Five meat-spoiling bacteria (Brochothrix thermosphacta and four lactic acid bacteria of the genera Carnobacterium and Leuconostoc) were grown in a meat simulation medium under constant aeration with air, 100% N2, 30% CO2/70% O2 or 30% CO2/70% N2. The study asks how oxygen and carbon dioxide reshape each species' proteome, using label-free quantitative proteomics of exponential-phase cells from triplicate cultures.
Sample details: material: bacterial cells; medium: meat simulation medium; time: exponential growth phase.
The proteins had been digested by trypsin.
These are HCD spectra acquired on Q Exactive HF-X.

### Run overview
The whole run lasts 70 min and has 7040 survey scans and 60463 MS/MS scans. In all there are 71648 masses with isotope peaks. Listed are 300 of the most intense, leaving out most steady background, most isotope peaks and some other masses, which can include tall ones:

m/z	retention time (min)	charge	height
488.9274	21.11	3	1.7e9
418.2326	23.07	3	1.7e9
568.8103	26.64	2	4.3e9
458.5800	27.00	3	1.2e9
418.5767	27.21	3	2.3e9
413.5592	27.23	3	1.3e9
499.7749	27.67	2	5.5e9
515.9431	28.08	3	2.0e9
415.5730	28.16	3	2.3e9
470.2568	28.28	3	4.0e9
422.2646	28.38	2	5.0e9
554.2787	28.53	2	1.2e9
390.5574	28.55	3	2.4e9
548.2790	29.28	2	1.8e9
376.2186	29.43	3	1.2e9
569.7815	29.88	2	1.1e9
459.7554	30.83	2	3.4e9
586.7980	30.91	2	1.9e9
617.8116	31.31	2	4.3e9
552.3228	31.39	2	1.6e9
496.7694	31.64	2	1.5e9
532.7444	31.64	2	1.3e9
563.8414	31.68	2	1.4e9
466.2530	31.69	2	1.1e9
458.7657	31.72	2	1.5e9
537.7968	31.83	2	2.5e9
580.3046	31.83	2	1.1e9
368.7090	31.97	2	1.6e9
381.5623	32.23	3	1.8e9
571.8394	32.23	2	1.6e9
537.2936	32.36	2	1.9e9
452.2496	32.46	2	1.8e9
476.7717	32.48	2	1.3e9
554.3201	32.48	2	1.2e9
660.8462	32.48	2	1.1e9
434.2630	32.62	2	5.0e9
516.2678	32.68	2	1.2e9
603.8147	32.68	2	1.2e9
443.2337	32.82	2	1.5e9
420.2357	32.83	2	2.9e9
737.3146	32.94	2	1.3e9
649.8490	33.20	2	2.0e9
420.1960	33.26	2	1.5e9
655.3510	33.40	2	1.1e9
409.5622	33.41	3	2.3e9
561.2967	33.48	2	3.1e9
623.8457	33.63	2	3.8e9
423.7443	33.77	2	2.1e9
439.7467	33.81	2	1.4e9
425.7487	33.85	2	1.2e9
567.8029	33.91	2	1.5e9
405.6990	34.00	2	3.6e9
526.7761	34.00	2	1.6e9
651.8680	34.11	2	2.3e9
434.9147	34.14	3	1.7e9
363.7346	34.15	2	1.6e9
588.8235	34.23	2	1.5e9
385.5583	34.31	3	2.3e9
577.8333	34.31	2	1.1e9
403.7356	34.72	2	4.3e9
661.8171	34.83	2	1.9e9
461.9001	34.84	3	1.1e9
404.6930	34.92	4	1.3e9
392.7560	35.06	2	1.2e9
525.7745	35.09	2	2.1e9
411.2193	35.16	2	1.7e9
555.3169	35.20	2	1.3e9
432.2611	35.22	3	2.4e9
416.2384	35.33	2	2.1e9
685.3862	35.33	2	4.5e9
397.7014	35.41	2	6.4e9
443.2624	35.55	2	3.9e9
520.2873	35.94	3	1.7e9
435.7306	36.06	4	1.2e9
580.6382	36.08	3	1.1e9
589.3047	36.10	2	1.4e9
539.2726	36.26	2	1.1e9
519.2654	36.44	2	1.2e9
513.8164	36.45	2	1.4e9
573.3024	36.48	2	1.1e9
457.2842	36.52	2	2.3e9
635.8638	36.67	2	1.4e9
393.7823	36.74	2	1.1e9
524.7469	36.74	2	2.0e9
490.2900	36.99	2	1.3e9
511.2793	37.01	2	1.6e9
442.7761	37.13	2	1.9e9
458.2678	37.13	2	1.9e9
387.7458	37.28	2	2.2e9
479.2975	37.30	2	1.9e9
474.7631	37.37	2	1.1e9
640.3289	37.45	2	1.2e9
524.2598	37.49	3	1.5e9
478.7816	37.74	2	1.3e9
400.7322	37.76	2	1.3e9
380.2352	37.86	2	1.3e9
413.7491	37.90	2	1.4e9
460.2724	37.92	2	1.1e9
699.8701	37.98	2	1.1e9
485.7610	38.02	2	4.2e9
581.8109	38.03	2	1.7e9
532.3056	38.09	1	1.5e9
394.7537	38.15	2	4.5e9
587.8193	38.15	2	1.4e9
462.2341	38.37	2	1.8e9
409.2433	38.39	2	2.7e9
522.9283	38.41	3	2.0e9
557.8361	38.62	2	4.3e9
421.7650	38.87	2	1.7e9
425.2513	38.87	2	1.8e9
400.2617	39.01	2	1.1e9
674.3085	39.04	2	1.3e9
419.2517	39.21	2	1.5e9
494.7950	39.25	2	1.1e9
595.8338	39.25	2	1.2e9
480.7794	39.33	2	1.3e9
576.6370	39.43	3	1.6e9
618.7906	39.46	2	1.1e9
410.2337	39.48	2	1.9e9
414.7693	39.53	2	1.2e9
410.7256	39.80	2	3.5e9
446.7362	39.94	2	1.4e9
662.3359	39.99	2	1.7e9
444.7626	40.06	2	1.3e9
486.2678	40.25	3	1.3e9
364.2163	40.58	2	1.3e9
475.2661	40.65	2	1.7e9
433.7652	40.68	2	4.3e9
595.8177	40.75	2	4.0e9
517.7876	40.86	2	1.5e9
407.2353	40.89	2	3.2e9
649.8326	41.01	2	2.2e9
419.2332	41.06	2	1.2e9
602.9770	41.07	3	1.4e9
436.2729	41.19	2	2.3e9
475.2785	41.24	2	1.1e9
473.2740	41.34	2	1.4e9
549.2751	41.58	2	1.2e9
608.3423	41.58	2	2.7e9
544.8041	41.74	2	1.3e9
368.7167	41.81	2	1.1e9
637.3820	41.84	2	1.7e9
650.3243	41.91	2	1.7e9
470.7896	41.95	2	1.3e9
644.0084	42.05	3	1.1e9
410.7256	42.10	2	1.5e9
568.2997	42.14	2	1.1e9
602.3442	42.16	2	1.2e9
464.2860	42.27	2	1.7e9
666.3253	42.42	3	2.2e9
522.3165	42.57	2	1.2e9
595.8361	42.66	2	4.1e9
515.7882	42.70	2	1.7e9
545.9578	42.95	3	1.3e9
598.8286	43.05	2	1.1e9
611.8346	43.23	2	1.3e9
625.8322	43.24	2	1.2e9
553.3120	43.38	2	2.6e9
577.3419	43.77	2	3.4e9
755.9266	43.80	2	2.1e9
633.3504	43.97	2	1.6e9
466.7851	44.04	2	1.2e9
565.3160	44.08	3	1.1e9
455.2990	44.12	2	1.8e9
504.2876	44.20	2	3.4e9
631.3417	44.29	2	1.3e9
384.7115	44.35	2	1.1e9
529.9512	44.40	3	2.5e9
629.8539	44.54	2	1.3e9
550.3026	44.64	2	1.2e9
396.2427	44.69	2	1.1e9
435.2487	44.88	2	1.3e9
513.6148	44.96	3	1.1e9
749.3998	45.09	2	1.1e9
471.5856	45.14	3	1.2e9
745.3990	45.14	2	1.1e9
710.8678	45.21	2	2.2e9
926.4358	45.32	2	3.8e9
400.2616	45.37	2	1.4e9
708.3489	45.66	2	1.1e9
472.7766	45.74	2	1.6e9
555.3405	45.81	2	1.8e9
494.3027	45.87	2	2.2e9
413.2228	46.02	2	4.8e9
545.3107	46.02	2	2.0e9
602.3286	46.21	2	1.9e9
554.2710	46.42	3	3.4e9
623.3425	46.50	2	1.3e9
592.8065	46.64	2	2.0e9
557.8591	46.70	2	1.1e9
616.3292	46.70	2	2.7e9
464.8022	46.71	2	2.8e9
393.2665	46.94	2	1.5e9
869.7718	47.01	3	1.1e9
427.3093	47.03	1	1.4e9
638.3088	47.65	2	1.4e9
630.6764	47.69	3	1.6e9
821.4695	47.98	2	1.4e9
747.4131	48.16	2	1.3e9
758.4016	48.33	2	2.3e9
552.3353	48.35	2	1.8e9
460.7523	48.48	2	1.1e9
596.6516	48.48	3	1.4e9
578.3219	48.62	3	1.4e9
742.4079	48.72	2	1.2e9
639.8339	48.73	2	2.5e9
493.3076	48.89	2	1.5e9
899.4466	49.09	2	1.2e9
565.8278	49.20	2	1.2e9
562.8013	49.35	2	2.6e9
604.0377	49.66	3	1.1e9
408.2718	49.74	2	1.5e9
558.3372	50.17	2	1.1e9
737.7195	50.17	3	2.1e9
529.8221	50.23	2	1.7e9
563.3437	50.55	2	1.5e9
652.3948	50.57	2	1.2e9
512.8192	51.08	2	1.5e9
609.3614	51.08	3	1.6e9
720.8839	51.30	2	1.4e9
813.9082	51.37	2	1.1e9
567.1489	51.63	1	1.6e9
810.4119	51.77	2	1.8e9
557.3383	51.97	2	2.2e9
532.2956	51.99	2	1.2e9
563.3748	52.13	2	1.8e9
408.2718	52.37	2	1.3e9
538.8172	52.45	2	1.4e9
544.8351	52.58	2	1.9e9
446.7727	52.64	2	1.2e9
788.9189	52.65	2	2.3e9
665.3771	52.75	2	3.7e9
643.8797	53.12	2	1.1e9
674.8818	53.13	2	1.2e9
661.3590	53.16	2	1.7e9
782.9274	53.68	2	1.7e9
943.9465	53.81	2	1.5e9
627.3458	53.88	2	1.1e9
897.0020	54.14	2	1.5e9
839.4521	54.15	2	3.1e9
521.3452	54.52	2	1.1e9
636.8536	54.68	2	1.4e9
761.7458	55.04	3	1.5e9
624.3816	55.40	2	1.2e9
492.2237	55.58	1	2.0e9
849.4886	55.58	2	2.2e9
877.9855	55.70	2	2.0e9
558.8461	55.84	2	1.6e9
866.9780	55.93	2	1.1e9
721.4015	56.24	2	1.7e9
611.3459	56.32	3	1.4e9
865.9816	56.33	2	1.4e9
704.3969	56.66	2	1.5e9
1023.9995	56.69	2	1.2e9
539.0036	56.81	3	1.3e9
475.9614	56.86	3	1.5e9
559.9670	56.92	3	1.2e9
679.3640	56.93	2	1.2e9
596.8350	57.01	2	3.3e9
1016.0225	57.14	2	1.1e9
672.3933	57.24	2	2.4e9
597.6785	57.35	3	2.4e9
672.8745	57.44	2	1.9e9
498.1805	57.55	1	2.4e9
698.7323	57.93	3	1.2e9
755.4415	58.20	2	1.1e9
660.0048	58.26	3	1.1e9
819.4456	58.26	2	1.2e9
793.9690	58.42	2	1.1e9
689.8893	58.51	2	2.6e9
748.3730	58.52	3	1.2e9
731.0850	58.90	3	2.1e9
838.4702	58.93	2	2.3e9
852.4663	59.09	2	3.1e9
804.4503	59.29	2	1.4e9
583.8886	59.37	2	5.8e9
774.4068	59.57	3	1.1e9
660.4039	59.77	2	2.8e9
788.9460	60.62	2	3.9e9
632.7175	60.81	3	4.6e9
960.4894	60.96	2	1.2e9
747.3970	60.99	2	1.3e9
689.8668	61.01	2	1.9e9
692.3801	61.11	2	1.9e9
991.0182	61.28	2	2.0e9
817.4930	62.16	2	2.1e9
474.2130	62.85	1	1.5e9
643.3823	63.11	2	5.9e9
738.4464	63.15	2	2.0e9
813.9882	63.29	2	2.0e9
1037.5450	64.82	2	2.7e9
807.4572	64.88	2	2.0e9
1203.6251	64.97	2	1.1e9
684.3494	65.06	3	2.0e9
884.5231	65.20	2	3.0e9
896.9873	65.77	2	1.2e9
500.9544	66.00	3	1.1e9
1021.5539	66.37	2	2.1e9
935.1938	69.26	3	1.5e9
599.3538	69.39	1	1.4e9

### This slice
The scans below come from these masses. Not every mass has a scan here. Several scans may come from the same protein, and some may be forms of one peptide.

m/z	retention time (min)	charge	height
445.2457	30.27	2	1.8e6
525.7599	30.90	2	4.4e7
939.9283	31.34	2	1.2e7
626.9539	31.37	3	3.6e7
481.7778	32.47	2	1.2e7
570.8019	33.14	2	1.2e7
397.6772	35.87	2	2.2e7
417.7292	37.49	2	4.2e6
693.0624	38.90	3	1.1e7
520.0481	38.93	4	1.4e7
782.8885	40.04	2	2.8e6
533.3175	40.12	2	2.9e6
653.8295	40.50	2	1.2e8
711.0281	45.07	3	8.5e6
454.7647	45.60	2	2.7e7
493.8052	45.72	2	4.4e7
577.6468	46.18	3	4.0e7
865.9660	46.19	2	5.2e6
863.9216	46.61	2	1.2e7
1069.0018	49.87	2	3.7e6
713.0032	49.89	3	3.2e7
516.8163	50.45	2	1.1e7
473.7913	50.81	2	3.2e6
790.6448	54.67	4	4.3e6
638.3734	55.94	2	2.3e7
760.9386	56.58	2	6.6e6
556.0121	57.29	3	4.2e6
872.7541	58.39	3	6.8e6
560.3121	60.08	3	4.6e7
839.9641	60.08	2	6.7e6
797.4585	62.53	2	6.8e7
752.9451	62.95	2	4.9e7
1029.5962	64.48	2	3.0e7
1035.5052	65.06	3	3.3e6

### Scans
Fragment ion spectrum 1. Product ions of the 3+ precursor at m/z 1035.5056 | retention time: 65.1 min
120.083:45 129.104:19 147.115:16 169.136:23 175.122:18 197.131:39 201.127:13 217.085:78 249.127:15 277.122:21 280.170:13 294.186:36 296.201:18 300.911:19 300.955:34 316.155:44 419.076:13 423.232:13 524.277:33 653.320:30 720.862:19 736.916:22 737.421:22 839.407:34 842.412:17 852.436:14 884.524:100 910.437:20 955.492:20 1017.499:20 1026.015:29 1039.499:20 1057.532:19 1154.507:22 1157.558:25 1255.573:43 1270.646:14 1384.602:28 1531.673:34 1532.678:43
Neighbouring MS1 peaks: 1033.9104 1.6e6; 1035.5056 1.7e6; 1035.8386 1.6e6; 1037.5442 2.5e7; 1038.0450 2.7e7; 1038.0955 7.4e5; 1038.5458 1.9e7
Proposed peptides:
1. SEVPVKDTWDLTSIFETDEAWETEFK isolated at M+2, 99%
Source protein: Oligopeptidase F (pepF, A0A1D2KUE0)
What each peak is: 217.085: b2 | 120.083: imm. F | 316.155: b3 | 1532.678: y12+i | 1255.573: y10 | 197.131: internal VP | 294.186: y2 | 839.407: y6 | 1531.673: y12 | 524.277: y4 | 653.320: y5 | 1384.602: y11 | 1157.558: b10 | 169.136: internal VP-CO | 1154.507: y9 | 277.122: internal FE | 1039.499: y8 | 910.437: y7 | 129.104: y1-H2O | 720.862: b13-H2O^2 | 296.201: internal VPV | 147.115: y1 | 249.127: internal FE-CO | 1270.646: b11 | 201.127: internal SI | 423.232: y3

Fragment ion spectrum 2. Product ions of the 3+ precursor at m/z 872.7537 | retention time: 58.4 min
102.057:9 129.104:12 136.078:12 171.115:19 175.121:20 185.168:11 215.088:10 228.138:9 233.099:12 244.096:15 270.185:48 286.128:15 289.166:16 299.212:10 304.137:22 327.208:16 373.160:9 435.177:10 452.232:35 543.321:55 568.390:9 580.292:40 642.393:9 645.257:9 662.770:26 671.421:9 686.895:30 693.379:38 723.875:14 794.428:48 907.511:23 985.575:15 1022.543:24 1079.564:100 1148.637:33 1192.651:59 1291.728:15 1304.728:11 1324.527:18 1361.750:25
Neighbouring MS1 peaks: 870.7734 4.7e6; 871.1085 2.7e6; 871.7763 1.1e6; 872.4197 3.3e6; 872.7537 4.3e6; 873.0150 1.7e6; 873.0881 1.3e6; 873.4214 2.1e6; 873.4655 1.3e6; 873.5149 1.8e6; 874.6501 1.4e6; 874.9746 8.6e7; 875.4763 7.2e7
Proposed peptides: no reliable match

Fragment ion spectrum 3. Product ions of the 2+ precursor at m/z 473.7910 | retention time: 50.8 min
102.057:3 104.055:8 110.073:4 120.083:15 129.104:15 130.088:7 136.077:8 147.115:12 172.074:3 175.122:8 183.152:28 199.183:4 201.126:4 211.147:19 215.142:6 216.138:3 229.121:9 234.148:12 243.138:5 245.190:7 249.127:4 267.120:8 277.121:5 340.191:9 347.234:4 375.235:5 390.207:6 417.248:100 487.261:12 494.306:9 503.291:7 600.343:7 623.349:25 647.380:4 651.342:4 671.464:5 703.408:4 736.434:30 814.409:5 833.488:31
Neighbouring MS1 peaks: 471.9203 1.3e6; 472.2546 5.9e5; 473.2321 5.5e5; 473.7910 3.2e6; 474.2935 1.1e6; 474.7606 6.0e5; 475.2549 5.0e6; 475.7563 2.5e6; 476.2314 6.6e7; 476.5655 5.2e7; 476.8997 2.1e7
Proposed peptides:
1. IPLEFISK, 99%
Source protein: Lipoprotein (CNY62_07425, A0A1D2L5A6)
What each peak is: 417.248: y7^2 | 833.488: y7 | 736.434: y6 | 183.152: a2 | 623.349: y5 | 211.147: b2 | 129.104: y1-H2O | 120.083: imm. F | 234.148: y2 | 147.115: y1 | 487.261: internal PLEF | 494.306: y4 | 340.191: internal PLE | 130.088: y1-NH3 | 600.343: b5 | 503.291: internal LEFI | 215.142: internal LE-CO | 390.207: internal LEF | 277.121: internal EF | 243.138: internal LE | 201.126: internal IS | 347.234: y3 | 249.127: internal EF-CO | 216.138: y2-H2O | 102.057: imm. E

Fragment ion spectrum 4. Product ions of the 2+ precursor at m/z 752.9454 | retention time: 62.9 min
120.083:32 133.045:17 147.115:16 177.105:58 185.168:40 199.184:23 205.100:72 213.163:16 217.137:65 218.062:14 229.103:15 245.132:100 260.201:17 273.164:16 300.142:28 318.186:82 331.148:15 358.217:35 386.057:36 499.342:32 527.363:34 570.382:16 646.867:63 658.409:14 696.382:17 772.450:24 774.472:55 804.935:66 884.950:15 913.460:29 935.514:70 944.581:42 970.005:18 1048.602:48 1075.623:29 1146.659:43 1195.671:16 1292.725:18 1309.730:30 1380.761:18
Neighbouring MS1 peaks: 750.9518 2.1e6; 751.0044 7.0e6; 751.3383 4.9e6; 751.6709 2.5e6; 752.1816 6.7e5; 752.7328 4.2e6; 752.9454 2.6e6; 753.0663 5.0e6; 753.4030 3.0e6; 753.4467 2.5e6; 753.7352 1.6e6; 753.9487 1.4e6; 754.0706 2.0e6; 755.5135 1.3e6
Proposed peptides:
1. IVPFIYNMPAVLK, 99%
Source protein: UDP-N-acetylglucosamine--N-acetylmuramyl-(pentapeptide) pyrophosphoryl-undecaprenol N-acetylglucosamine transferase (murG, A0A1D2JR26)
What each peak is: 935.514: y8 | 646.867: y11^2 | 1048.602: y9 | 185.168: a2 | 358.217: internal PFI | 527.363: y5 | 120.083: imm. F | 300.142: internal MPA | 772.450: y7 | 1292.725: y11 | 260.201: y2 | 147.115: y1 | 213.163: b2 | 1195.671: y10 | 658.409: y6

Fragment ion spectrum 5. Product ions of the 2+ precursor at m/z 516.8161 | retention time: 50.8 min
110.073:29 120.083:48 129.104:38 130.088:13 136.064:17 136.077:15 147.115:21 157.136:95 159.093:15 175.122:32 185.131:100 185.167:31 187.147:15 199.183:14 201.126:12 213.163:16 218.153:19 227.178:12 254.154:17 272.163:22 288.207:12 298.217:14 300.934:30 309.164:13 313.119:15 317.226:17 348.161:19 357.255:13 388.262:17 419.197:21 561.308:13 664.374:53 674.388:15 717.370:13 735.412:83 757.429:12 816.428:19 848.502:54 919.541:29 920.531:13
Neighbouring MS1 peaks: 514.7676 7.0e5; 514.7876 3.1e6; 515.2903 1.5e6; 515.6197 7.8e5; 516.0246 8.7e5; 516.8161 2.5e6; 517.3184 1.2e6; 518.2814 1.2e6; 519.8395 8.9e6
Proposed peptides:
1. IAIAFEAVAK, 99%
Source protein: UDP-N-acetylglucosamine--N-acetylmuramyl-(pentapeptide) pyrophosphoryl-undecaprenol N-acetylglucosamine transferase (murG, A0A1D2JR26)
What each peak is: 185.131: b2 | 157.136: a2 | 735.412: y7 | 848.502: y8 | 664.374: y6 | 120.083: imm. F | 129.104: y1-H2O | 919.541: y9 | 419.197: internal AFEA | 147.115: y1 | 348.161: internal AFE | 218.153: y2 | 388.262: y4 | 317.226: y3 | 298.217: b3 | 130.088: y1-NH3 | 201.126: y2-NH3

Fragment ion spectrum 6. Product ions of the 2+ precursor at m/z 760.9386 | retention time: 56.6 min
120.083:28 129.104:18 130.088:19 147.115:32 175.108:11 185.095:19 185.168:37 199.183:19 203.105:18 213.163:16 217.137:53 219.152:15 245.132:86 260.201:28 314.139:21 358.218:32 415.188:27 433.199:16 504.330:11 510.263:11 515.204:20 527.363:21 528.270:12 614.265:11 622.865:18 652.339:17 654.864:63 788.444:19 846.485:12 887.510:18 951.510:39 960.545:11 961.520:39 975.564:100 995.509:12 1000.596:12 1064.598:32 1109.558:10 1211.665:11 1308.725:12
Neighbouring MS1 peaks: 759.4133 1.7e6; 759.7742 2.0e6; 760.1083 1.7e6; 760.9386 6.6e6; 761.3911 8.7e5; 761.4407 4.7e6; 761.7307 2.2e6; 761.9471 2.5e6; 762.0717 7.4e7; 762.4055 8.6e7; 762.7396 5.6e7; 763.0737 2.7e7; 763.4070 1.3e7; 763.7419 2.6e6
Relative to scan 4, the neutral mass is about 15.99 Da heavier. The peaks in common include that scan's b2, y1, y2 and y5. Moved by the same mass: scan 4's y7 to 788.444, y8 to 951.510, y9 to 1064.598, y10 to 1211.665, y11 to 1308.725.
Proposed peptides:
1. IVPFIYNM[Oxidation]PAVLK, 90%
Source protein: UDP-N-acetylglucosamine--N-acetylmuramyl-(pentapeptide) pyrophosphoryl-undecaprenol N-acetylglucosamine transferase (murG, A0A1D2JR26)
What each peak is: 654.864: y11^2 | 951.510: y8 | 185.168: a2 | 1064.598: y9 | 358.218: internal PFI | 147.115: y1 | 260.201: y2 | 120.083: imm. F | 527.363: y5 | 788.444: y7 | 130.088: y1-NH3 | 129.104: y1-H2O | 622.865: y11-CH4SO^2 | 887.510: y8-CH4SO | 213.163: b2 | 1000.596: y9-CH4SO | 1308.725: y11 | 1211.665: y10

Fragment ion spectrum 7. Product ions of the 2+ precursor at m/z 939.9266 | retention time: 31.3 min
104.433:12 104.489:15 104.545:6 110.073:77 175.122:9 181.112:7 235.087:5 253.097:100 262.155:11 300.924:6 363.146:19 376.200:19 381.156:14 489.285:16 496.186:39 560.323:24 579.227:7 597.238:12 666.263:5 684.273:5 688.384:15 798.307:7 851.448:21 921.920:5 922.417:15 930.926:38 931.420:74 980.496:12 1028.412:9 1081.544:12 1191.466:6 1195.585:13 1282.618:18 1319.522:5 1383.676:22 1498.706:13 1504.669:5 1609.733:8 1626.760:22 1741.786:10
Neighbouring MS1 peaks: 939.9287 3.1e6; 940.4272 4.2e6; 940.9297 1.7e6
Proposed peptides:
1. HDQDTSNTEYQALNSR, 99%
Source protein: Oligopeptidase F (pepF, A0A1D2KUE0)
What each peak is: 253.097: b2 | 110.073: imm. H | 931.420: precursor-NH3^2 | 496.186: b4 | 930.926: precursor-H2O^2 | 560.323: y5 | 1626.760: y14 | 1383.676: y12 | 851.448: y7 | 376.200: y3 | 363.146: b3-H2O | 1282.618: y11 | 489.285: y4 | 688.384: y6 | 381.156: b3 | 1498.706: y13 | 1195.585: y10 | 1081.544: y9 | 980.496: y8 | 597.238: b5 | 262.155: y2 | 1741.786: y15 | 1028.412: b9 | 175.122: y1 | 1609.733: y14-NH3 | 798.307: b7 | 579.227: b5-H2O | 1191.466: b10 | 1319.522: b11 | 684.273: b6 | 666.263: b6-H2O | 235.087: b2-H2O

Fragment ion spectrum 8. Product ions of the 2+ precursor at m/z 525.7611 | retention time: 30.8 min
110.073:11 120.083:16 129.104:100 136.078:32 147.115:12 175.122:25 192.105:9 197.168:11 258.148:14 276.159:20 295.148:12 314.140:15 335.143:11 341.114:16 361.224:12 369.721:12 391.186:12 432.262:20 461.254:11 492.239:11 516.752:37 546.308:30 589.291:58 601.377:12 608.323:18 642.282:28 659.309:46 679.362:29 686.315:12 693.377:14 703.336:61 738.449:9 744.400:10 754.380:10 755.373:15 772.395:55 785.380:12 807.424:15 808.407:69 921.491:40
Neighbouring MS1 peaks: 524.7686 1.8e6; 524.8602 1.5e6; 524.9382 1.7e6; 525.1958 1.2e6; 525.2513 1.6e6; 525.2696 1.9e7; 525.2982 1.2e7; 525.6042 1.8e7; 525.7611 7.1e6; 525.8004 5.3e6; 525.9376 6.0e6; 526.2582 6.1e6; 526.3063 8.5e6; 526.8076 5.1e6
Proposed peptides:
1. QDNFNASVR, 99%
Source protein: Oligopeptidase F (pepF, A0A1D2KUE0)
What each peak is: 516.752: precursor-H2O^2 | 546.308: y5 | 175.122: y1 | 432.262: y4 | 120.083: imm. F | 341.114: b3-NH3 | 807.424: y7 | 693.377: y6 | 361.224: y3

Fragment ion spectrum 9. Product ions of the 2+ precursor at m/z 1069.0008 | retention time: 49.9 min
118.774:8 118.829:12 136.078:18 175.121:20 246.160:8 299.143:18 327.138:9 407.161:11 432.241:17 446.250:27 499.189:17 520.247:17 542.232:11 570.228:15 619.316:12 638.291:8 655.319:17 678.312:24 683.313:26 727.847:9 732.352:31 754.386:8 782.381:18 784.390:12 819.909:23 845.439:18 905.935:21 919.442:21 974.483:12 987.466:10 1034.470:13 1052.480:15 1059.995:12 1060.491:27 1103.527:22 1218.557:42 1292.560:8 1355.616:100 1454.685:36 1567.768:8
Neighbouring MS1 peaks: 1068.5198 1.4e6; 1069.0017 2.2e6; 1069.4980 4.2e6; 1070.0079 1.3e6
Proposed peptides:
1. YYGDALVHDEEIGNEWAR, 99%
Source protein: Oligopeptidase F (pepF, A0A1D2KUE0)
What each peak is: 1355.616: y11 | 1218.557: y10 | 1454.685: y12 | 732.352: y6 | 1060.491: precursor-NH3^2 | 683.313: b6 | 678.312: y11^2 | 819.909: y14^2 | 1103.527: y9 | 905.935: y16^2 | 919.442: b8 | 175.121: y1 | 299.143: a2 | 845.439: y7 | 136.078: imm. Y | 782.381: b7 | 432.241: y3 | 655.319: a6 | 499.189: b4 | 570.228: b5 | 1034.470: b9 | 784.390: y13^2 | 1059.995: precursor-H2O^2 | 974.483: y8 | 542.232: a5 | 407.161: internal YGDA | 987.466: y17^2 | 327.138: b2 | 727.847: y12^2 | 246.160: y2 | 754.386: a7 | 1292.560: b11 | 1567.768: y13

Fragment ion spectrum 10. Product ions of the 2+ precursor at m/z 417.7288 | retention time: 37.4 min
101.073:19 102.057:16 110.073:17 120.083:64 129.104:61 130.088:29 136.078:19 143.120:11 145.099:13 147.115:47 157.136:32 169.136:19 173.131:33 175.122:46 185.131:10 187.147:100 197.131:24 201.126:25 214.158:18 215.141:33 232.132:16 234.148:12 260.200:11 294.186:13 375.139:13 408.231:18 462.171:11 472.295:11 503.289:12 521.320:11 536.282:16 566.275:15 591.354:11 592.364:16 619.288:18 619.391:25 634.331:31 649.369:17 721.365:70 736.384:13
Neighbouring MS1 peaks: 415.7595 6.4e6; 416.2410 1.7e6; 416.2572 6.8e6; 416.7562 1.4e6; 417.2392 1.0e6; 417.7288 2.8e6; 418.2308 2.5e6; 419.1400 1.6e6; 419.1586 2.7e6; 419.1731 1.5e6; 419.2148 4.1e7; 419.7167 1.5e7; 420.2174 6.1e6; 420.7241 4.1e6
Proposed peptides:
1. LSMENIK, 99%
Source protein: UDP-N-acetylglucosamine--N-acetylmuramyl-(pentapeptide) pyrophosphoryl-undecaprenol N-acetylglucosamine transferase (murG, A0A1D2JR26)
What each peak is: 721.365: y6 | 129.104: y1-H2O | 147.115: y1 | 173.131: a2 | 634.331: y5 | 130.088: y1-NH3 | 201.126: b2 | 102.057: imm. E | 375.139: internal MEN | 503.289: y4 | 260.200: y2 | 462.171: internal SMEN

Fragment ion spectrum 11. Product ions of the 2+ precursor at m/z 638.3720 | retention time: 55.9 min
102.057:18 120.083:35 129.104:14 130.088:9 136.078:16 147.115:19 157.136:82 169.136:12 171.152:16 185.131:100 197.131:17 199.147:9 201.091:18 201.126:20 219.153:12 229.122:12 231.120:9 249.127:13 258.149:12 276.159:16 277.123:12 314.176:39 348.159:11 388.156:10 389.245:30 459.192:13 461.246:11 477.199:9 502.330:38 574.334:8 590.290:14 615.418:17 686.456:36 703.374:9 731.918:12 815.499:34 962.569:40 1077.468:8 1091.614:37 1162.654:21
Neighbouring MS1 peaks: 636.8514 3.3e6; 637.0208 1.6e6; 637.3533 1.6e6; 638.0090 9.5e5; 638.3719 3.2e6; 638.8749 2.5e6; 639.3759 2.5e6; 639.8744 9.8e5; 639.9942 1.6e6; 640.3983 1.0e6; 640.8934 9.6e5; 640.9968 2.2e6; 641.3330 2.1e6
Proposed peptides:
1. LAEFEAIIIEK, 99%
Source protein: Oligopeptidase F (pepF, A0A1D2KUE0)
What each peak is: 185.131: b2 | 157.136: a2 | 962.569: y8 | 314.176: b3 | 502.330: y4 | 1091.614: y9 | 686.456: y6 | 120.083: imm. F | 815.499: y7 | 389.245: y3 | 1162.654: y10 | 147.115: y1 | 201.091: internal AE | 102.057: imm. E | 615.418: y5 | 276.159: y2 | 129.104: y1-H2O | 590.290: b5 | 249.127: internal EF-CO | 277.123: internal EF | 258.149: y2-H2O | 461.246: b4 | 348.159: internal AEF | 130.088: y1-NH3

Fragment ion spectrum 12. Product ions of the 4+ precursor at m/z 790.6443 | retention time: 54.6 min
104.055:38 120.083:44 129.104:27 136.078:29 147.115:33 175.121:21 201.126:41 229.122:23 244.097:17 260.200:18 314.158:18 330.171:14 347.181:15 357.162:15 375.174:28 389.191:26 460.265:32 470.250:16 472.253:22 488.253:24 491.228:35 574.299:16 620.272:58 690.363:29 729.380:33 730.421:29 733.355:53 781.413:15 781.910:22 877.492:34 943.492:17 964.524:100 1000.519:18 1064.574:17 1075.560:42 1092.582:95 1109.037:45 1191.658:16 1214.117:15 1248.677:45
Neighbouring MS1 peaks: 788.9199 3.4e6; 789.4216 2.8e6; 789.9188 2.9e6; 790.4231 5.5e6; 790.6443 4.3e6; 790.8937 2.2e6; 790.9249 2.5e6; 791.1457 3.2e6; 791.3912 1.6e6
Proposed peptides:
1. FPTIKDEN[Deamidated]GEDVEITHGLYGPLLENSDR, 45%
Source protein: Oligopeptidase F (pepF, A0A1D2KUE0), if the peptide is right
What each peak is: 620.272: y5 | 733.355: y6 | 1109.037: b20^2 | 120.083: imm. F | 491.228: y4 | 136.078: imm. Y | 472.253: y8^2 | 175.121: y1 | 1000.519: y9 | 943.492: y8 | 1214.117: b22^2

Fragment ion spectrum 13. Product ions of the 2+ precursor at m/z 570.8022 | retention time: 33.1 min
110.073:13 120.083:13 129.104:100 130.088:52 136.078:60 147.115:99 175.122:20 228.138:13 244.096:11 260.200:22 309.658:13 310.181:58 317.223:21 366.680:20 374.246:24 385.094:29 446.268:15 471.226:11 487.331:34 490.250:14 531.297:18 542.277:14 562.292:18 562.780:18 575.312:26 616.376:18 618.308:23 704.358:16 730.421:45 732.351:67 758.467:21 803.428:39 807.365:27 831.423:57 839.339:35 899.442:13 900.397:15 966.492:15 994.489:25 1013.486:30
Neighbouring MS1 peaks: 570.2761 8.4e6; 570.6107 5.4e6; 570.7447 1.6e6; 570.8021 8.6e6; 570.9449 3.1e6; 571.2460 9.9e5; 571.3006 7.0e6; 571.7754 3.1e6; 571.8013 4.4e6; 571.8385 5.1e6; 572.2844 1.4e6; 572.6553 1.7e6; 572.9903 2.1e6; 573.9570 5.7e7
Proposed peptides:
1. RDAFQNVYK, 99%
Source protein: Oligopeptidase F (pepF, A0A1D2KUE0)
What each peak is: 129.104: y1-H2O | 147.115: y1 | 732.351: b6 | 136.078: imm. Y | 310.181: y2 | 831.423: b7 | 130.088: y1-NH3 | 803.428: a7 | 994.489: b8 | 618.308: b5 | 366.680: b6^2 | 562.292: precursor-NH3^2 | 704.358: a6 | 966.492: a8 | 490.250: b4 | 309.658: b5^2 | 120.083: imm. F

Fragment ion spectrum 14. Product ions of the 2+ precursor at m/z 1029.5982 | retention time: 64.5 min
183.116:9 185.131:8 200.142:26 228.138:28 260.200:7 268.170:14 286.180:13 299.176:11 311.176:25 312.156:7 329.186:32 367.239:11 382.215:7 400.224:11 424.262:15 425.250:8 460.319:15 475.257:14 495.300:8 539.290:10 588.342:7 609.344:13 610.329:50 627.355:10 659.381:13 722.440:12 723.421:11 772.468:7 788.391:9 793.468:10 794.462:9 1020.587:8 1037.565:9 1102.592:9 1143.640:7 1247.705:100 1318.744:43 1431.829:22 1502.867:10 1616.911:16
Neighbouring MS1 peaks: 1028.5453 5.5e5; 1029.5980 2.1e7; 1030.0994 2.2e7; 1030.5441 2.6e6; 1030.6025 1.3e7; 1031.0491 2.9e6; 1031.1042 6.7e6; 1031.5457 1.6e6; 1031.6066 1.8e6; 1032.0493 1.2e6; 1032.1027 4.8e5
Proposed peptides:
1. QVTINALAPLGEEYVSILK, 99%
Source protein: Oligopeptidase F (pepF, A0A1D2KUE0)
What each peak is: 1247.705: y11 | 610.329: b6-NH3 | 1318.744: y12 | 329.186: b3 | 228.138: b2 | 200.142: a2 | 311.176: b3-H2O | 1431.829: y13 | 1616.911: y15 | 424.262: b4-H2O | 460.319: y4 | 268.170: internal PLG | 609.344: b6-H2O | 299.176: internal INA | 400.224: internal TINA | 723.421: b7-NH3 | 539.290: b5-NH3 | 627.355: b6 | 793.468: b8-H2O | 1502.867: y14 | 1037.565: y9 | 1020.587: precursor-H2O^2 | 425.250: b4-NH3 | 312.156: b3-NH3 | 260.200: y2
Probably co-isolated: AITVNSSELEEIIALAQEK [z=2] - 185.131: b2 | 286.180: b3 | 475.257: y4 | 588.342: y5 | 659.381: y6 | 772.468: y7 | 1143.640: y10

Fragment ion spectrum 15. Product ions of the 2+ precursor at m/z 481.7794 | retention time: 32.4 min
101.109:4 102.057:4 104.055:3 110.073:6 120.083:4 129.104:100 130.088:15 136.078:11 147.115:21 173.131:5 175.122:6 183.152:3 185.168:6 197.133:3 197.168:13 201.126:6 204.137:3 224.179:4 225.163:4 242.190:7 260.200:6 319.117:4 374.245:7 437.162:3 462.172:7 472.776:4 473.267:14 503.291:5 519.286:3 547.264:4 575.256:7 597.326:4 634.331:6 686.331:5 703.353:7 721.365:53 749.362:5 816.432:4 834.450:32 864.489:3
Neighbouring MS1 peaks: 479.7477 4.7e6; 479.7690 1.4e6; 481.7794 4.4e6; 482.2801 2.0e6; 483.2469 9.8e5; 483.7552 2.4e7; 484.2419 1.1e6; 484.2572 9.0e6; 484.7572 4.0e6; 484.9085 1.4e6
Relative to scan 10, the neutral mass is about 128.10 Da heavier. The peaks in common include scan 10's y1, y2, y4, y5 and y6.
Proposed peptides:
1. KLSMENIK, 99%
Source protein: UDP-N-acetylglucosamine--N-acetylmuramyl-(pentapeptide) pyrophosphoryl-undecaprenol N-acetylglucosamine transferase (murG, A0A1D2JR26)
What each peak is: 129.104: y1-H2O | 721.365: y6 | 834.450: y7 | 147.115: y1 | 130.088: y1-NH3 | 473.267: precursor-NH3^2 | 462.172: internal SMEN | 703.353: b6 | 374.245: y3 | 242.190: b2 | 201.126: internal LS | 260.200: y2 | 634.331: y5 | 503.291: y4 | 686.331: b6-NH3 | 173.131: internal LS-CO | 101.109: a1 | 224.179: b2-H2O | 102.057: imm. E | 816.432: b7 | 225.163: b2-NH3 | 472.776: precursor-H2O^2 | 104.055: imm. M

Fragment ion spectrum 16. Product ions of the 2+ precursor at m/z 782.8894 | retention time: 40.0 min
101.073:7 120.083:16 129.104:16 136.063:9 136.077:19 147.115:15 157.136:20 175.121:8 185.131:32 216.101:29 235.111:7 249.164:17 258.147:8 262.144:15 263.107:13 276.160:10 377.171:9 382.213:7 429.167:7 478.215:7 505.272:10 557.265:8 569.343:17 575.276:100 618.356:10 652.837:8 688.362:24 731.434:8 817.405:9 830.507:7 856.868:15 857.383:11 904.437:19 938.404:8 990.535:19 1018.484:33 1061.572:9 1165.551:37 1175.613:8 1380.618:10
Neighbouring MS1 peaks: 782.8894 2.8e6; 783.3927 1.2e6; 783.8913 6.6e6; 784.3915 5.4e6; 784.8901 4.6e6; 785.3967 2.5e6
Proposed peptides:
1. IASQFNSELPSDEK, 99%
Source protein: Lipoprotein (CNY62_07425, A0A1D2L5A6)
What each peak is: 575.276: y5 | 1165.551: y10 | 1018.484: y9 | 185.131: b2 | 216.101: internal SQ | 688.362: y6 | 157.136: a2 | 904.437: y8 | 120.083: imm. F | 129.104: y1-H2O | 147.115: y1 | 276.160: y2 | 817.405: y7 | 557.265: y5-H2O | 258.147: y2-H2O | 382.213: b4-H2O | 101.073: imm. Q | 429.167: internal PSDE
Probably co-isolated: FDENAC[Carbamidomethyl]VIIKDDK [z=2] - 262.144: y2 | 263.107: b2 | 377.171: y3 | 505.272: y4 | 618.356: y5 | 830.507: y7

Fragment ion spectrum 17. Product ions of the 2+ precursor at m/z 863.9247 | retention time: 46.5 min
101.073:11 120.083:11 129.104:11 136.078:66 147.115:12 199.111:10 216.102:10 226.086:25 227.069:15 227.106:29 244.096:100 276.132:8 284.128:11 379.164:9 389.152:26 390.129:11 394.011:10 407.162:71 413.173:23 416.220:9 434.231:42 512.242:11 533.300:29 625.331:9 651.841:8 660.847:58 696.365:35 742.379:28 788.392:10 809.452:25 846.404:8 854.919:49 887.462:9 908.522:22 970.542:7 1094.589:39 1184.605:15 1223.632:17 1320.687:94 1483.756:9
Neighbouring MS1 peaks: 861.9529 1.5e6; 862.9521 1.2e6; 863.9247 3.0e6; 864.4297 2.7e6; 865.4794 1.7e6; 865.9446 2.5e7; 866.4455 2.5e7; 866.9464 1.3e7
Proposed peptides:
1. QDYPEGEVLYVGTEK, 99%
Source protein: UDP-N-acetylglucosamine--N-acetylmuramyl-(pentapeptide) pyrophosphoryl-undecaprenol N-acetylglucosamine transferase (murG, A0A1D2JR26)
What each peak is: 244.096: b2 | 1320.687: y12 | 407.162: b3 | 136.078: imm. Y | 660.847: y12^2 | 854.919: precursor-H2O^2 | 434.231: y4 | 1094.589: y10 | 696.365: y6 | 227.106: internal PE | 533.300: y5 | 742.379: y13^2 | 389.152: b3-H2O | 809.452: y7 | 226.086: b2-H2O | 413.173: internal PEGE | 908.522: y8 | 1223.632: y11 | 227.069: b2-NH3 | 147.115: y1 | 512.242: internal PEGEV | 129.104: y1-H2O | 284.128: internal PEG | 101.073: a1 | 216.102: a2 | 199.111: internal PE-CO | 1483.756: y13 | 379.164: a3 | 416.220: y4-H2O | 625.331: internal PEGEVL | 651.841: y12-H2O^2

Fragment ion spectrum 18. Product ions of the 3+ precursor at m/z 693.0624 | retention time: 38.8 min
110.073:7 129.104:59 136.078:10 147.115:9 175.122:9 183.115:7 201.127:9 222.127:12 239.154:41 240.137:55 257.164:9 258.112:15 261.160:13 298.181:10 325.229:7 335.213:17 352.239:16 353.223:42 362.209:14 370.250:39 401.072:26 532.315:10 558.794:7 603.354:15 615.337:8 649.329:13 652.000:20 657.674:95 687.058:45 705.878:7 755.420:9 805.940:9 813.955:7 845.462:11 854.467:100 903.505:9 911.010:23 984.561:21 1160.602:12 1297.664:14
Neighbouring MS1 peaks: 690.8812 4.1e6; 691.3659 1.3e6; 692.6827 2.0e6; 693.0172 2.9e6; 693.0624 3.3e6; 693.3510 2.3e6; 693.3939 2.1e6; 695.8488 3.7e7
Proposed peptides:
1. QKIPTVIHEQNSVAGLTNK, 99%
Source protein: UDP-N-acetylglucosamine--N-acetylmuramyl-(pentapeptide) pyrophosphoryl-undecaprenol N-acetylglucosamine transferase (murG, A0A1D2JR26)
What each peak is: 854.467: y16^2 | 129.104: y1-H2O | 240.137: b2-NH3 | 687.058: precursor-H2O^3 | 353.223: b3-NH3 | 239.154: b2-H2O | 370.250: b3 | 911.010: y17^2 | 352.239: b3-H2O | 603.354: y6 | 258.112: internal EQ | 362.209: y3 | 1297.664: y12 | 261.160: y2 | 649.329: y12^2 | 1160.602: y11 | 845.462: y16-H2O^2 | 532.315: y5 | 298.181: internal PTV | 805.940: y15^2 | 147.115: y1 | 257.164: b2 | 201.127: internal TV | 903.505: y9 | 755.420: y14^2 | 110.073: imm. H | 183.115: internal TV-H2O | 705.878: y13^2

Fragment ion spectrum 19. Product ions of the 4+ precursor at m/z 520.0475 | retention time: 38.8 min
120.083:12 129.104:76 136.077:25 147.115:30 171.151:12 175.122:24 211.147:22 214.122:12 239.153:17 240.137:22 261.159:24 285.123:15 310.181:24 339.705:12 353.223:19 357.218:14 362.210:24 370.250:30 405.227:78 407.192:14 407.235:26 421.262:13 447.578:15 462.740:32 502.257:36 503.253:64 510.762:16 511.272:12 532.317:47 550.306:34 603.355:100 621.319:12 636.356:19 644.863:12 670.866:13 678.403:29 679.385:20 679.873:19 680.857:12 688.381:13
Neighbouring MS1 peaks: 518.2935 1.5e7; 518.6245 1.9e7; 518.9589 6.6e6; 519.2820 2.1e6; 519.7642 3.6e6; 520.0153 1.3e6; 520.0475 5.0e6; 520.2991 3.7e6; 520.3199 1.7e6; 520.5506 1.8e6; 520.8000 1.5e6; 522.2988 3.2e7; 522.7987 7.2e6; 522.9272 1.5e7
Same neutral mass as scan 18, in a different charge state and at about the same time. Shared peaks include that scan's b3, y1, y2, y3, y5 and y6.
Proposed peptides:
1. QKIPTVIHEQNSVAGLTNK, 90%
Source protein: UDP-N-acetylglucosamine--N-acetylmuramyl-(pentapeptide) pyrophosphoryl-undecaprenol N-acetylglucosamine transferase (murG, A0A1D2JR26)
What each peak is: 603.355: y6 | 129.104: y1-H2O | 532.317: y5 | 147.115: y1 | 370.250: b3 | 261.159: y2 | 362.210: y3 | 240.137: b2-NH3 | 636.356: b11-NH3^2 | 679.873: b12-NH3^2 | 353.223: b3-NH3 | 239.153: b2-H2O | 688.381: b12^2 | 644.863: b11^2 | 120.083: b2-H2O^2

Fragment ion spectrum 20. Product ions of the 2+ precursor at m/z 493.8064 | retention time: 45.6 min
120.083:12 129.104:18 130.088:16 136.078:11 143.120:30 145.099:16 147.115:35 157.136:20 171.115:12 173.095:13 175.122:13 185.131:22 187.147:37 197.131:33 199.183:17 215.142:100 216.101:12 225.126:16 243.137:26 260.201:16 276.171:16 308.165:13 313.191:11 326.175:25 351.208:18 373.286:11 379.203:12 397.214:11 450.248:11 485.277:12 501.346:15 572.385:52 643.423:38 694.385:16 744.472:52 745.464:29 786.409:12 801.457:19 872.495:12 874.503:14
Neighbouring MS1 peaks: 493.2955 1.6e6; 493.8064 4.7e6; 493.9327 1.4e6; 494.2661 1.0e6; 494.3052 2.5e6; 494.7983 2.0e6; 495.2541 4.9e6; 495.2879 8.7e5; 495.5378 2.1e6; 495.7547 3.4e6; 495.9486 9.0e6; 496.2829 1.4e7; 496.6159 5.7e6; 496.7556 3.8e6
Proposed peptides:
1. ELTAAQLIK, 99%
Source protein: UDP-N-acetylglucosamine--N-acetylmuramyl-(pentapeptide) pyrophosphoryl-undecaprenol N-acetylglucosamine transferase (murG, A0A1D2JR26)
What each peak is: 215.142: a2 | 572.385: y5 | 744.472: y7 | 643.423: y6 | 147.115: y1 | 243.137: b2 | 326.175: b3-H2O | 129.104: y1-H2O | 260.201: y2 | 130.088: y1-NH3 | 225.126: b2-H2O | 145.099: internal TA-CO | 501.346: y4 | 173.095: internal TA | 397.214: b4-H2O | 313.191: internal AQL | 373.286: y3

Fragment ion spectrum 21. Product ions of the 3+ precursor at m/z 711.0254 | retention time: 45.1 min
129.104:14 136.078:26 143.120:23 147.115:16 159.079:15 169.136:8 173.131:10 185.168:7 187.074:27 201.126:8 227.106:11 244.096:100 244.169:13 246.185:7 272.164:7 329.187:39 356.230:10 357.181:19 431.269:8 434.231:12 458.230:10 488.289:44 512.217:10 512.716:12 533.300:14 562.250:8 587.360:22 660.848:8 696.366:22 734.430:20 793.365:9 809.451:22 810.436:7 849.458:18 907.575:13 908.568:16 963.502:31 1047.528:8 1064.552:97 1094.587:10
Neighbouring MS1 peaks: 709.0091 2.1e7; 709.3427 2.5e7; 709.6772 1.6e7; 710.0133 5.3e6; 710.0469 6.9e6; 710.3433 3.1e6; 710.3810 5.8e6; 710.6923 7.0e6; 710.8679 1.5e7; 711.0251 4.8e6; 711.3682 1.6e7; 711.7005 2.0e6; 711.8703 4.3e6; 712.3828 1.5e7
Proposed peptides:
1. QFKQDYPEGEVLYVGTEK isolated at M+1, 45%
2. QFKQ[Deamidated]DYPEGEVLYVGTEK, 20%
3. Q[Deamidated]FKQDYPEGEVLYVGTEK, 20%
Either deamidation, or the instrument picked a heavier isotope.
Source protein: UDP-N-acetylglucosamine--N-acetylmuramyl-(pentapeptide) pyrophosphoryl-undecaprenol N-acetylglucosamine transferase (murG, A0A1D2JR26)
What each peak is for the leading candidate: 136.078: imm. Y | 696.366: y6 | 809.451: y7 | 147.115: y1 | 129.104: y1-H2O | 533.300: y5 | 434.231: y4 | 1094.587: y10 | 793.365: b6-NH3 | 660.848: y12^2

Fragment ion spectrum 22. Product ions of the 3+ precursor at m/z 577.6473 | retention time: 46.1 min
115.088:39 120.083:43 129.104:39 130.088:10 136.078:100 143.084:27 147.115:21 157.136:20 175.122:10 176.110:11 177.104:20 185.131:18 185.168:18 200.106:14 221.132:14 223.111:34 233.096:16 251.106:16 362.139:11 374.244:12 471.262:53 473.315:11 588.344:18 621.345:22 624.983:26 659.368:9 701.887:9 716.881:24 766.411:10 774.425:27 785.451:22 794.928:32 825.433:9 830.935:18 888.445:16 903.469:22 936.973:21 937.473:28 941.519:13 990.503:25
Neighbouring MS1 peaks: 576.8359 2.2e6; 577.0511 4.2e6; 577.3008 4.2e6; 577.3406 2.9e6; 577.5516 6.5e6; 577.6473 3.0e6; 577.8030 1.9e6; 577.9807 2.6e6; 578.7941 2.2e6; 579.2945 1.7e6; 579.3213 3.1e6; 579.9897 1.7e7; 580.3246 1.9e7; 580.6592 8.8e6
Proposed peptides:
1. AAGVDMTTAKPIEDALK, 90%
Source protein: Oligopeptidase F (pepF, A0A1D2KUE0)
What each peak is: 115.088: a2 | 129.104: y1-H2O | 794.928: y15^2 | 143.084: b2 | 716.881: y13^2 | 785.451: y7 | 147.115: y1 | 200.106: b3 | 766.411: y14^2 | 130.088: y1-NH3 | 659.368: y12^2

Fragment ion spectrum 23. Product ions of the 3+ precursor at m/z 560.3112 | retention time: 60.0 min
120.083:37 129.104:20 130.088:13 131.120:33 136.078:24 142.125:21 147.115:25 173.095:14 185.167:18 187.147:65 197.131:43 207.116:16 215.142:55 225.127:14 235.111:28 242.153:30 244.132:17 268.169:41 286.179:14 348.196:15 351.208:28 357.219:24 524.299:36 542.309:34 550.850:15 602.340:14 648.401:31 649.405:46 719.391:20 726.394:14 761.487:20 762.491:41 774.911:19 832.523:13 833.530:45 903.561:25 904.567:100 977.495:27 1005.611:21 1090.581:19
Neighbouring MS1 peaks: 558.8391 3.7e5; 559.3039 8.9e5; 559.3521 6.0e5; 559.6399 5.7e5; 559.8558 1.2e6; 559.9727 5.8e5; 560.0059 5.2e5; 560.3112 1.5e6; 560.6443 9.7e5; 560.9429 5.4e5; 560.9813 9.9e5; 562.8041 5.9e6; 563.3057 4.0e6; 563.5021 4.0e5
Proposed peptides:
1. IQAYIINHFLDGFK, 99%
Source protein: Oligopeptidase F (pepF, A0A1D2KUE0)
What each peak is: 120.083: imm. F | 242.153: b2 | 351.208: y3 | 977.495: y8 | 147.115: y1 | 136.078: imm. Y | 719.391: y12^2 | 129.104: y1-H2O | 774.911: y13-NH3^2 | 1090.581: y9 | 348.196: internal AYI | 726.394: y6 | 225.127: b2-NH3 | 602.340: y10^2 | 130.088: y1-NH3

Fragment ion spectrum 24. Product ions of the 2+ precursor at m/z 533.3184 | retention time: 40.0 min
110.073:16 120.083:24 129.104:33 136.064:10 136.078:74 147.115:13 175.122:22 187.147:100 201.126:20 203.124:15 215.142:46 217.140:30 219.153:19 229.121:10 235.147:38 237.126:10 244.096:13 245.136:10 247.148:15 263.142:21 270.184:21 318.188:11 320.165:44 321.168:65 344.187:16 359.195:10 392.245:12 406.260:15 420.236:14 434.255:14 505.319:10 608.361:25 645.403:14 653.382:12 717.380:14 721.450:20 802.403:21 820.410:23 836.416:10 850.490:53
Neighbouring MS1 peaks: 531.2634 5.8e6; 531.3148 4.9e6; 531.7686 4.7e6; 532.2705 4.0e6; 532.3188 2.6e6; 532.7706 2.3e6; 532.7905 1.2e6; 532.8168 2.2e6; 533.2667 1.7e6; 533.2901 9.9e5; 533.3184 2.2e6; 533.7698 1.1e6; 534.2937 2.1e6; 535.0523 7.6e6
Proposed peptides:
1. TIEITGFKR isolated at M+1, 98%
Source protein: UDP-N-acetylglucosamine--N-acetylmuramyl-(pentapeptide) pyrophosphoryl-undecaprenol N-acetylglucosamine transferase (murG, A0A1D2JR26)
What each peak is: 187.147: a2 | 850.490: y7 | 215.142: b2 | 608.361: y5 | 120.083: imm. F | 175.122: y1 | 721.450: y6 | 344.187: b3

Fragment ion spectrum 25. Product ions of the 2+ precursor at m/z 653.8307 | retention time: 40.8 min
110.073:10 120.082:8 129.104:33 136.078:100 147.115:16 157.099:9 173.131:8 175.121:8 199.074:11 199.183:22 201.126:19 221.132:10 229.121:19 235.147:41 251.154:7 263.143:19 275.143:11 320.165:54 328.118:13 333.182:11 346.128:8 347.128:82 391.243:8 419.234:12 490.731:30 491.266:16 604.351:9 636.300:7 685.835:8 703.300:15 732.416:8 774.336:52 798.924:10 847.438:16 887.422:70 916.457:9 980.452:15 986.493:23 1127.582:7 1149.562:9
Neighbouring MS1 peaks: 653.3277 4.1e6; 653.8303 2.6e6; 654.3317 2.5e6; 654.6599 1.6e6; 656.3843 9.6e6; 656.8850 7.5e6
Proposed peptides:
1. DTELDQLGTASR isolated at M+1, 90%
Source protein: Chaperonin GroEL (groL, A0A1D2LTB7)
What each peak is: 847.438: y8 | 491.266: y5 | 328.118: b3-H2O | 199.074: b2-H2O | 604.351: y6 | 346.128: b3 | 175.121: y1 | 732.416: y7

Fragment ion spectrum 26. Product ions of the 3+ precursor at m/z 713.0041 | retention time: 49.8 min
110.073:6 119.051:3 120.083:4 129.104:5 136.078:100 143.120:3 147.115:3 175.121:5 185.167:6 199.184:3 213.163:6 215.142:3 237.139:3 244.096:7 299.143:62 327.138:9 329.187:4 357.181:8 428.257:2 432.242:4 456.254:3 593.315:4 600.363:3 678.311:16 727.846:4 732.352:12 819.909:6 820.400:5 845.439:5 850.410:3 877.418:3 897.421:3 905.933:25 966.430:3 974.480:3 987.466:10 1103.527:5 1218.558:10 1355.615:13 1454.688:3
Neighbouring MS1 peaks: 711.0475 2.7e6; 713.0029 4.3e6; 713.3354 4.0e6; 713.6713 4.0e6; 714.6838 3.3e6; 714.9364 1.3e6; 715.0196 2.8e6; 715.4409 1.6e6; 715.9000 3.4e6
The same neutral mass as scan 9, at another charge and at about the same time. Shared peaks include scan 9's y10, y11, y11^2, y12, y12^2, y14^2, y16^2 and y17^2.
Proposed peptides:
1. YYGDALVHDEEIGNEWAR, 99%
Source protein: Oligopeptidase F (pepF, A0A1D2KUE0)
What each peak is: 136.078: imm. Y | 299.143: a2 | 905.933: y16^2 | 678.311: y11^2 | 1355.615: y11 | 732.352: y6 | 1218.558: y10 | 987.466: y17^2 | 327.138: b2 | 357.181: internal GDAL | 244.096: internal NE | 213.163: internal LV | 110.073: imm. H | 185.167: internal LV-CO | 819.909: y14^2 | 845.439: y7 | 175.121: y1 | 1103.527: y9 | 727.846: y12^2 | 432.242: y3 | 974.480: y8 | 1454.688: y12 | 897.421: y16-NH3^2 | 237.139: internal VH | 877.418: y15^2

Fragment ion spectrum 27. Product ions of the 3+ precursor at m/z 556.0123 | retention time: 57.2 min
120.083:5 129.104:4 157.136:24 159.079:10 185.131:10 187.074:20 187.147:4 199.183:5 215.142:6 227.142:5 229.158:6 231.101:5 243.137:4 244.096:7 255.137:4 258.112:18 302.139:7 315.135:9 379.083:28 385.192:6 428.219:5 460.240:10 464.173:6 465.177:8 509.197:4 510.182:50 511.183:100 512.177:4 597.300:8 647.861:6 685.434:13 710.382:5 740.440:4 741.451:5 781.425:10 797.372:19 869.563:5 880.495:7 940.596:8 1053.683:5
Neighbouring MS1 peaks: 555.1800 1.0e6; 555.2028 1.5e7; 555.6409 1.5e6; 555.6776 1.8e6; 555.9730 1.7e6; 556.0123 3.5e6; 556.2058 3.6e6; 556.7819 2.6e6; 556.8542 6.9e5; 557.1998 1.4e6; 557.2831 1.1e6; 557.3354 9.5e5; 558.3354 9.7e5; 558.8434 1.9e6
Proposed peptides:
1. ALNEAIIAALPELAKK isolated at M+1, 90%
Source protein: UDP-N-acetylglucosamine--N-acetylmuramyl-(pentapeptide) pyrophosphoryl-undecaprenol N-acetylglucosamine transferase (murG, A0A1D2JR26)
What each peak is: 157.136: a2 | 685.434: y6 | 185.131: b2 | 940.596: y9 | 869.563: y8 | 1053.683: y10 | 428.219: b4 | 129.104: y1-H2O

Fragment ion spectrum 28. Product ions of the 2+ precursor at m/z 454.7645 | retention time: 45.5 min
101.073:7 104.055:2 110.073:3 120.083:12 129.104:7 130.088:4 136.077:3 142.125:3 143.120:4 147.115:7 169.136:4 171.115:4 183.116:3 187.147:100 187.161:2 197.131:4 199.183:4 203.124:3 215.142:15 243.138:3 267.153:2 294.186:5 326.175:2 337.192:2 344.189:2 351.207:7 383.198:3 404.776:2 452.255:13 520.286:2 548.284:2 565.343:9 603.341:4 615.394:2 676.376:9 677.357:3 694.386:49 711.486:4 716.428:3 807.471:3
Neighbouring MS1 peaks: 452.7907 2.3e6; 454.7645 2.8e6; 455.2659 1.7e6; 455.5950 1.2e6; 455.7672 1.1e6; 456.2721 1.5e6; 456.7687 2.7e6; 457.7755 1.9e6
Proposed peptides:
1. TIEITGFK, 99%
Source protein: UDP-N-acetylglucosamine--N-acetylmuramyl-(pentapeptide) pyrophosphoryl-undecaprenol N-acetylglucosamine transferase (murG, A0A1D2JR26)
What each peak is: 187.147: a2 | 694.386: y6 | 215.142: b2 | 452.255: y4 | 120.083: imm. F | 676.376: y6-H2O | 565.343: y5 | 147.115: y1 | 351.207: y3 | 129.104: y1-H2O | 294.186: y2 | 197.131: b2-H2O | 130.088: y1-NH3 | 807.471: y7 | 243.138: internal IE | 677.357: y6-NH3 | 344.189: b3 | 326.175: b3-H2O

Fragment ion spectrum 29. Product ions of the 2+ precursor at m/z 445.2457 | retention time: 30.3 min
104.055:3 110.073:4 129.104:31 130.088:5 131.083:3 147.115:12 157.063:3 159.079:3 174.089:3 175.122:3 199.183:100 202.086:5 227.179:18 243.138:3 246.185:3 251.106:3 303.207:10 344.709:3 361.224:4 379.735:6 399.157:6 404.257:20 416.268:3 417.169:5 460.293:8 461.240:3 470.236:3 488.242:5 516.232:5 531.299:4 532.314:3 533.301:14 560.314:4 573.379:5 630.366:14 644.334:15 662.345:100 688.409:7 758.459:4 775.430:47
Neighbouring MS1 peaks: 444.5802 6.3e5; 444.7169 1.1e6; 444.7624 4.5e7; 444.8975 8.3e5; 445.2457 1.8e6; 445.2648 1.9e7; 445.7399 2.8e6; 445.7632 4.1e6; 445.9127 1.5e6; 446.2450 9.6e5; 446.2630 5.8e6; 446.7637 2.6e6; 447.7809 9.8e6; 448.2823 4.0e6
Proposed peptides:
1. NSDIVVSR, 99%
Source protein: UDP-N-acetylglucosamine--N-acetylmuramyl-(pentapeptide) pyrophosphoryl-undecaprenol N-acetylglucosamine transferase (murG, A0A1D2JR26)
What each peak is: 775.430: y7 | 460.293: y4 | 688.409: y6 | 202.086: b2 | 573.379: y5 | 361.224: y3 | 174.089: a2 | 175.122: y1 | 344.709: y6^2
Probably co-isolated: MKVDQLR [z=2] - 416.268: y3 | 531.299: y4 | 630.366: y5 | 758.459: y6

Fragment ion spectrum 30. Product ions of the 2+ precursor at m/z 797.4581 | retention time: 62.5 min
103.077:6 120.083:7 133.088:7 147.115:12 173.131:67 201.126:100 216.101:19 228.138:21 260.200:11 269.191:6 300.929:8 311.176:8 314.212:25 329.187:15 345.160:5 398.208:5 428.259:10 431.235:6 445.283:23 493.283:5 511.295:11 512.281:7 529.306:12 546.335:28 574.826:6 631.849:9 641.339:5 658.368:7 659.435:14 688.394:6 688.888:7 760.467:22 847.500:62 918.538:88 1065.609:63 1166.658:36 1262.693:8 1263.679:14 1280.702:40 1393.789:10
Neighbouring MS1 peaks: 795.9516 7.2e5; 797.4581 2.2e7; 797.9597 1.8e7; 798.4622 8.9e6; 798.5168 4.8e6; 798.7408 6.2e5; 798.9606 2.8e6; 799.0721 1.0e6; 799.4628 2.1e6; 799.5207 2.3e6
Proposed peptides:
1. SLLNTFASTLTGQIK, 99%
Source protein: Oligopeptidase F (pepF, A0A1D2KUE0)
What each peak is: 201.126: b2 | 918.538: y9 | 173.131: a2 | 1065.609: y10 | 847.500: y8 | 1280.702: y12 | 1166.658: y11 | 546.335: y5 | 314.212: b3 | 445.283: y4 | 760.467: y7 | 228.138: internal LN | 216.101: internal NT | 329.187: internal LNT | 1263.679: y12-NH3 | 529.306: b5 | 147.115: y1 | 511.295: b5-H2O | 260.200: y2 | 1393.789: y13 | 428.259: b4 | 631.849: y12-H2O^2 | 1262.693: y12-H2O | 311.176: internal LNT-H2O | 120.083: imm. F | 688.888: y13-NH3^2 | 658.368: b6-H2O | 512.281: b5-NH3 | 688.394: y13-H2O^2 | 574.826: y11-H2O^2

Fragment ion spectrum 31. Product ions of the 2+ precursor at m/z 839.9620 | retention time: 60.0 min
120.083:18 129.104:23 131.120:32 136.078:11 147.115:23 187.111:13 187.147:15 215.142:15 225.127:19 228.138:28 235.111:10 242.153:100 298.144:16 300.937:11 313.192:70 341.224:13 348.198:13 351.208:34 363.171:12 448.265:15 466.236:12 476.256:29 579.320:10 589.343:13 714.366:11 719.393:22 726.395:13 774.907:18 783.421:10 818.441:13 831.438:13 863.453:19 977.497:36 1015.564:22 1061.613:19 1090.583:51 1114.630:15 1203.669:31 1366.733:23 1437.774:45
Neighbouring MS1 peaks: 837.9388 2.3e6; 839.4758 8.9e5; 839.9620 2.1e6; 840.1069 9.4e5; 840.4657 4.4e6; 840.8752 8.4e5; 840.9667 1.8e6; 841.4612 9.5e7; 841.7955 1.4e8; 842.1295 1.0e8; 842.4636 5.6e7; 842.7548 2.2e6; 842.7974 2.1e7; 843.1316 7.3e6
The same neutral mass as scan 23, in a different charge state and at about the same time. Shared peaks include that scan's b2, y1, y3, y6, y8, y9 and y12^2.
Proposed peptides:
1. IQAYIINHFLDGFK, 99%
Source protein: Oligopeptidase F (pepF, A0A1D2KUE0)
What each peak is: 242.153: b2 | 313.192: b3 | 1090.583: y9 | 1437.774: y12 | 977.497: y8 | 351.208: y3 | 1203.669: y10 | 476.256: b4 | 228.138: internal IN | 147.115: y1 | 1366.733: y11 | 129.104: y1-H2O | 719.393: y12^2 | 863.453: y7 | 225.127: b2-NH3 | 774.907: y13-NH3^2 | 120.083: imm. F | 448.265: a4 | 589.343: b5 | 726.395: y6 | 341.224: internal IIN | 348.198: internal AYI | 466.236: y4 | 363.171: internal QAY | 136.078: imm. Y | 579.320: y5 | 783.421: y13^2 | 235.111: internal AY

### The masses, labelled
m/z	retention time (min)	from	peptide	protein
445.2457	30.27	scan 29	NSDIVVSR	murG
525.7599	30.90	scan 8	QDNFNASVR	pepF
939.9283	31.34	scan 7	HDQDTSNTEYQALNSR	pepF
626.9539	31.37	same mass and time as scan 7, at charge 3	HDQDTSNTEYQALNSR	pepF
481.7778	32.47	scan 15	KLSMENIK	murG
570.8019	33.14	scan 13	RDAFQNVYK	pepF
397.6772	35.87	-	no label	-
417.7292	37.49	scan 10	LSMENIK	murG
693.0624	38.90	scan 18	QKIPTVIHEQNSVAGLTNK	murG
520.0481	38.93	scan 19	QKIPTVIHEQNSVAGLTNK	murG
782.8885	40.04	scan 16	IASQFNSELPSDEK	Lipoprotein (A0A1D2L5A6)
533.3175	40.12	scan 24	TIEITGFKR isolated at M+1	murG
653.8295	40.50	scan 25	DTELDQLGTASR isolated at M+1	groL
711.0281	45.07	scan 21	QFKQDYPEGEVLYVGTEK isolated at M+1 (uncertain)	murG
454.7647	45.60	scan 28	TIEITGFK	murG
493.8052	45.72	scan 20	ELTAAQLIK	murG
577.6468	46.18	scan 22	AAGVDMTTAKPIEDALK	pepF
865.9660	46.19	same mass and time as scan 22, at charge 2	AAGVDMTTAKPIEDALK	pepF
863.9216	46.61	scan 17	QDYPEGEVLYVGTEK	murG
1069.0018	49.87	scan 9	YYGDALVHDEEIGNEWAR	pepF
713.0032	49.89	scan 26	YYGDALVHDEEIGNEWAR	pepF
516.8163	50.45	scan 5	IAIAFEAVAK	murG
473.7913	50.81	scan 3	IPLEFISK	Lipoprotein (A0A1D2L5A6)
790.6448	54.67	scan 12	FPTIKDEN[Deamidated]GEDVEITHGLYGPLLENSDR (only a guess)	pepF, if the peptide is right
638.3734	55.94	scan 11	LAEFEAIIIEK	pepF
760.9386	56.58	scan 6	IVPFIYNM[Oxidation]PAVLK	murG
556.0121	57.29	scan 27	ALNEAIIAALPELAKK isolated at M+1	murG
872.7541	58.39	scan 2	no label	-
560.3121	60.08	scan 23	IQAYIINHFLDGFK	pepF
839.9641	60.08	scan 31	IQAYIINHFLDGFK	pepF
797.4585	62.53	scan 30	SLLNTFASTLTGQIK	pepF
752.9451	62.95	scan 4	IVPFIYNMPAVLK	murG
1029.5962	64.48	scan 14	QVTINALAPLGEEYVSILK	pepF
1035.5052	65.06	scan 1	SEVPVKDTWDLTSIFETDEAWETEFK isolated at M+2	pepF

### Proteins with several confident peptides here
- Scans 1, 7, 8, 9, 11, 13, 14, 22, 23, 26, 30 and 31: 10 peptides of Oligopeptidase F (pepF, A0A1D2KUE0). These scans cover residues 9-34, 82-97, 215-223, 227-250, 325-343, 442-455, 497-514, 570-586 and 592-602 of its 602 residues. Scan 12 may belong here too.
- Scans 3 and 16: 2 peptides of Lipoprotein (CNY62_07425, A0A1D2L5A6). These scans cover residues 101-108 and 125-138 of its 388 residues.
- Scans 4, 5, 6, 10, 15, 17, 18, 19, 20, 21, 24, 27, 28 and 29: 12 peptides of UDP-N-acetylglucosamine--N-acetylmuramyl-(pentapeptide) pyrophosphoryl-undecaprenol N-acetylglucosamine transferase (murG, A0A1D2JR26). These scans cover residues 23-40, 56-72, 114-132, 141-150, 201-216, 246-266 and 315-323 of its 363 residues.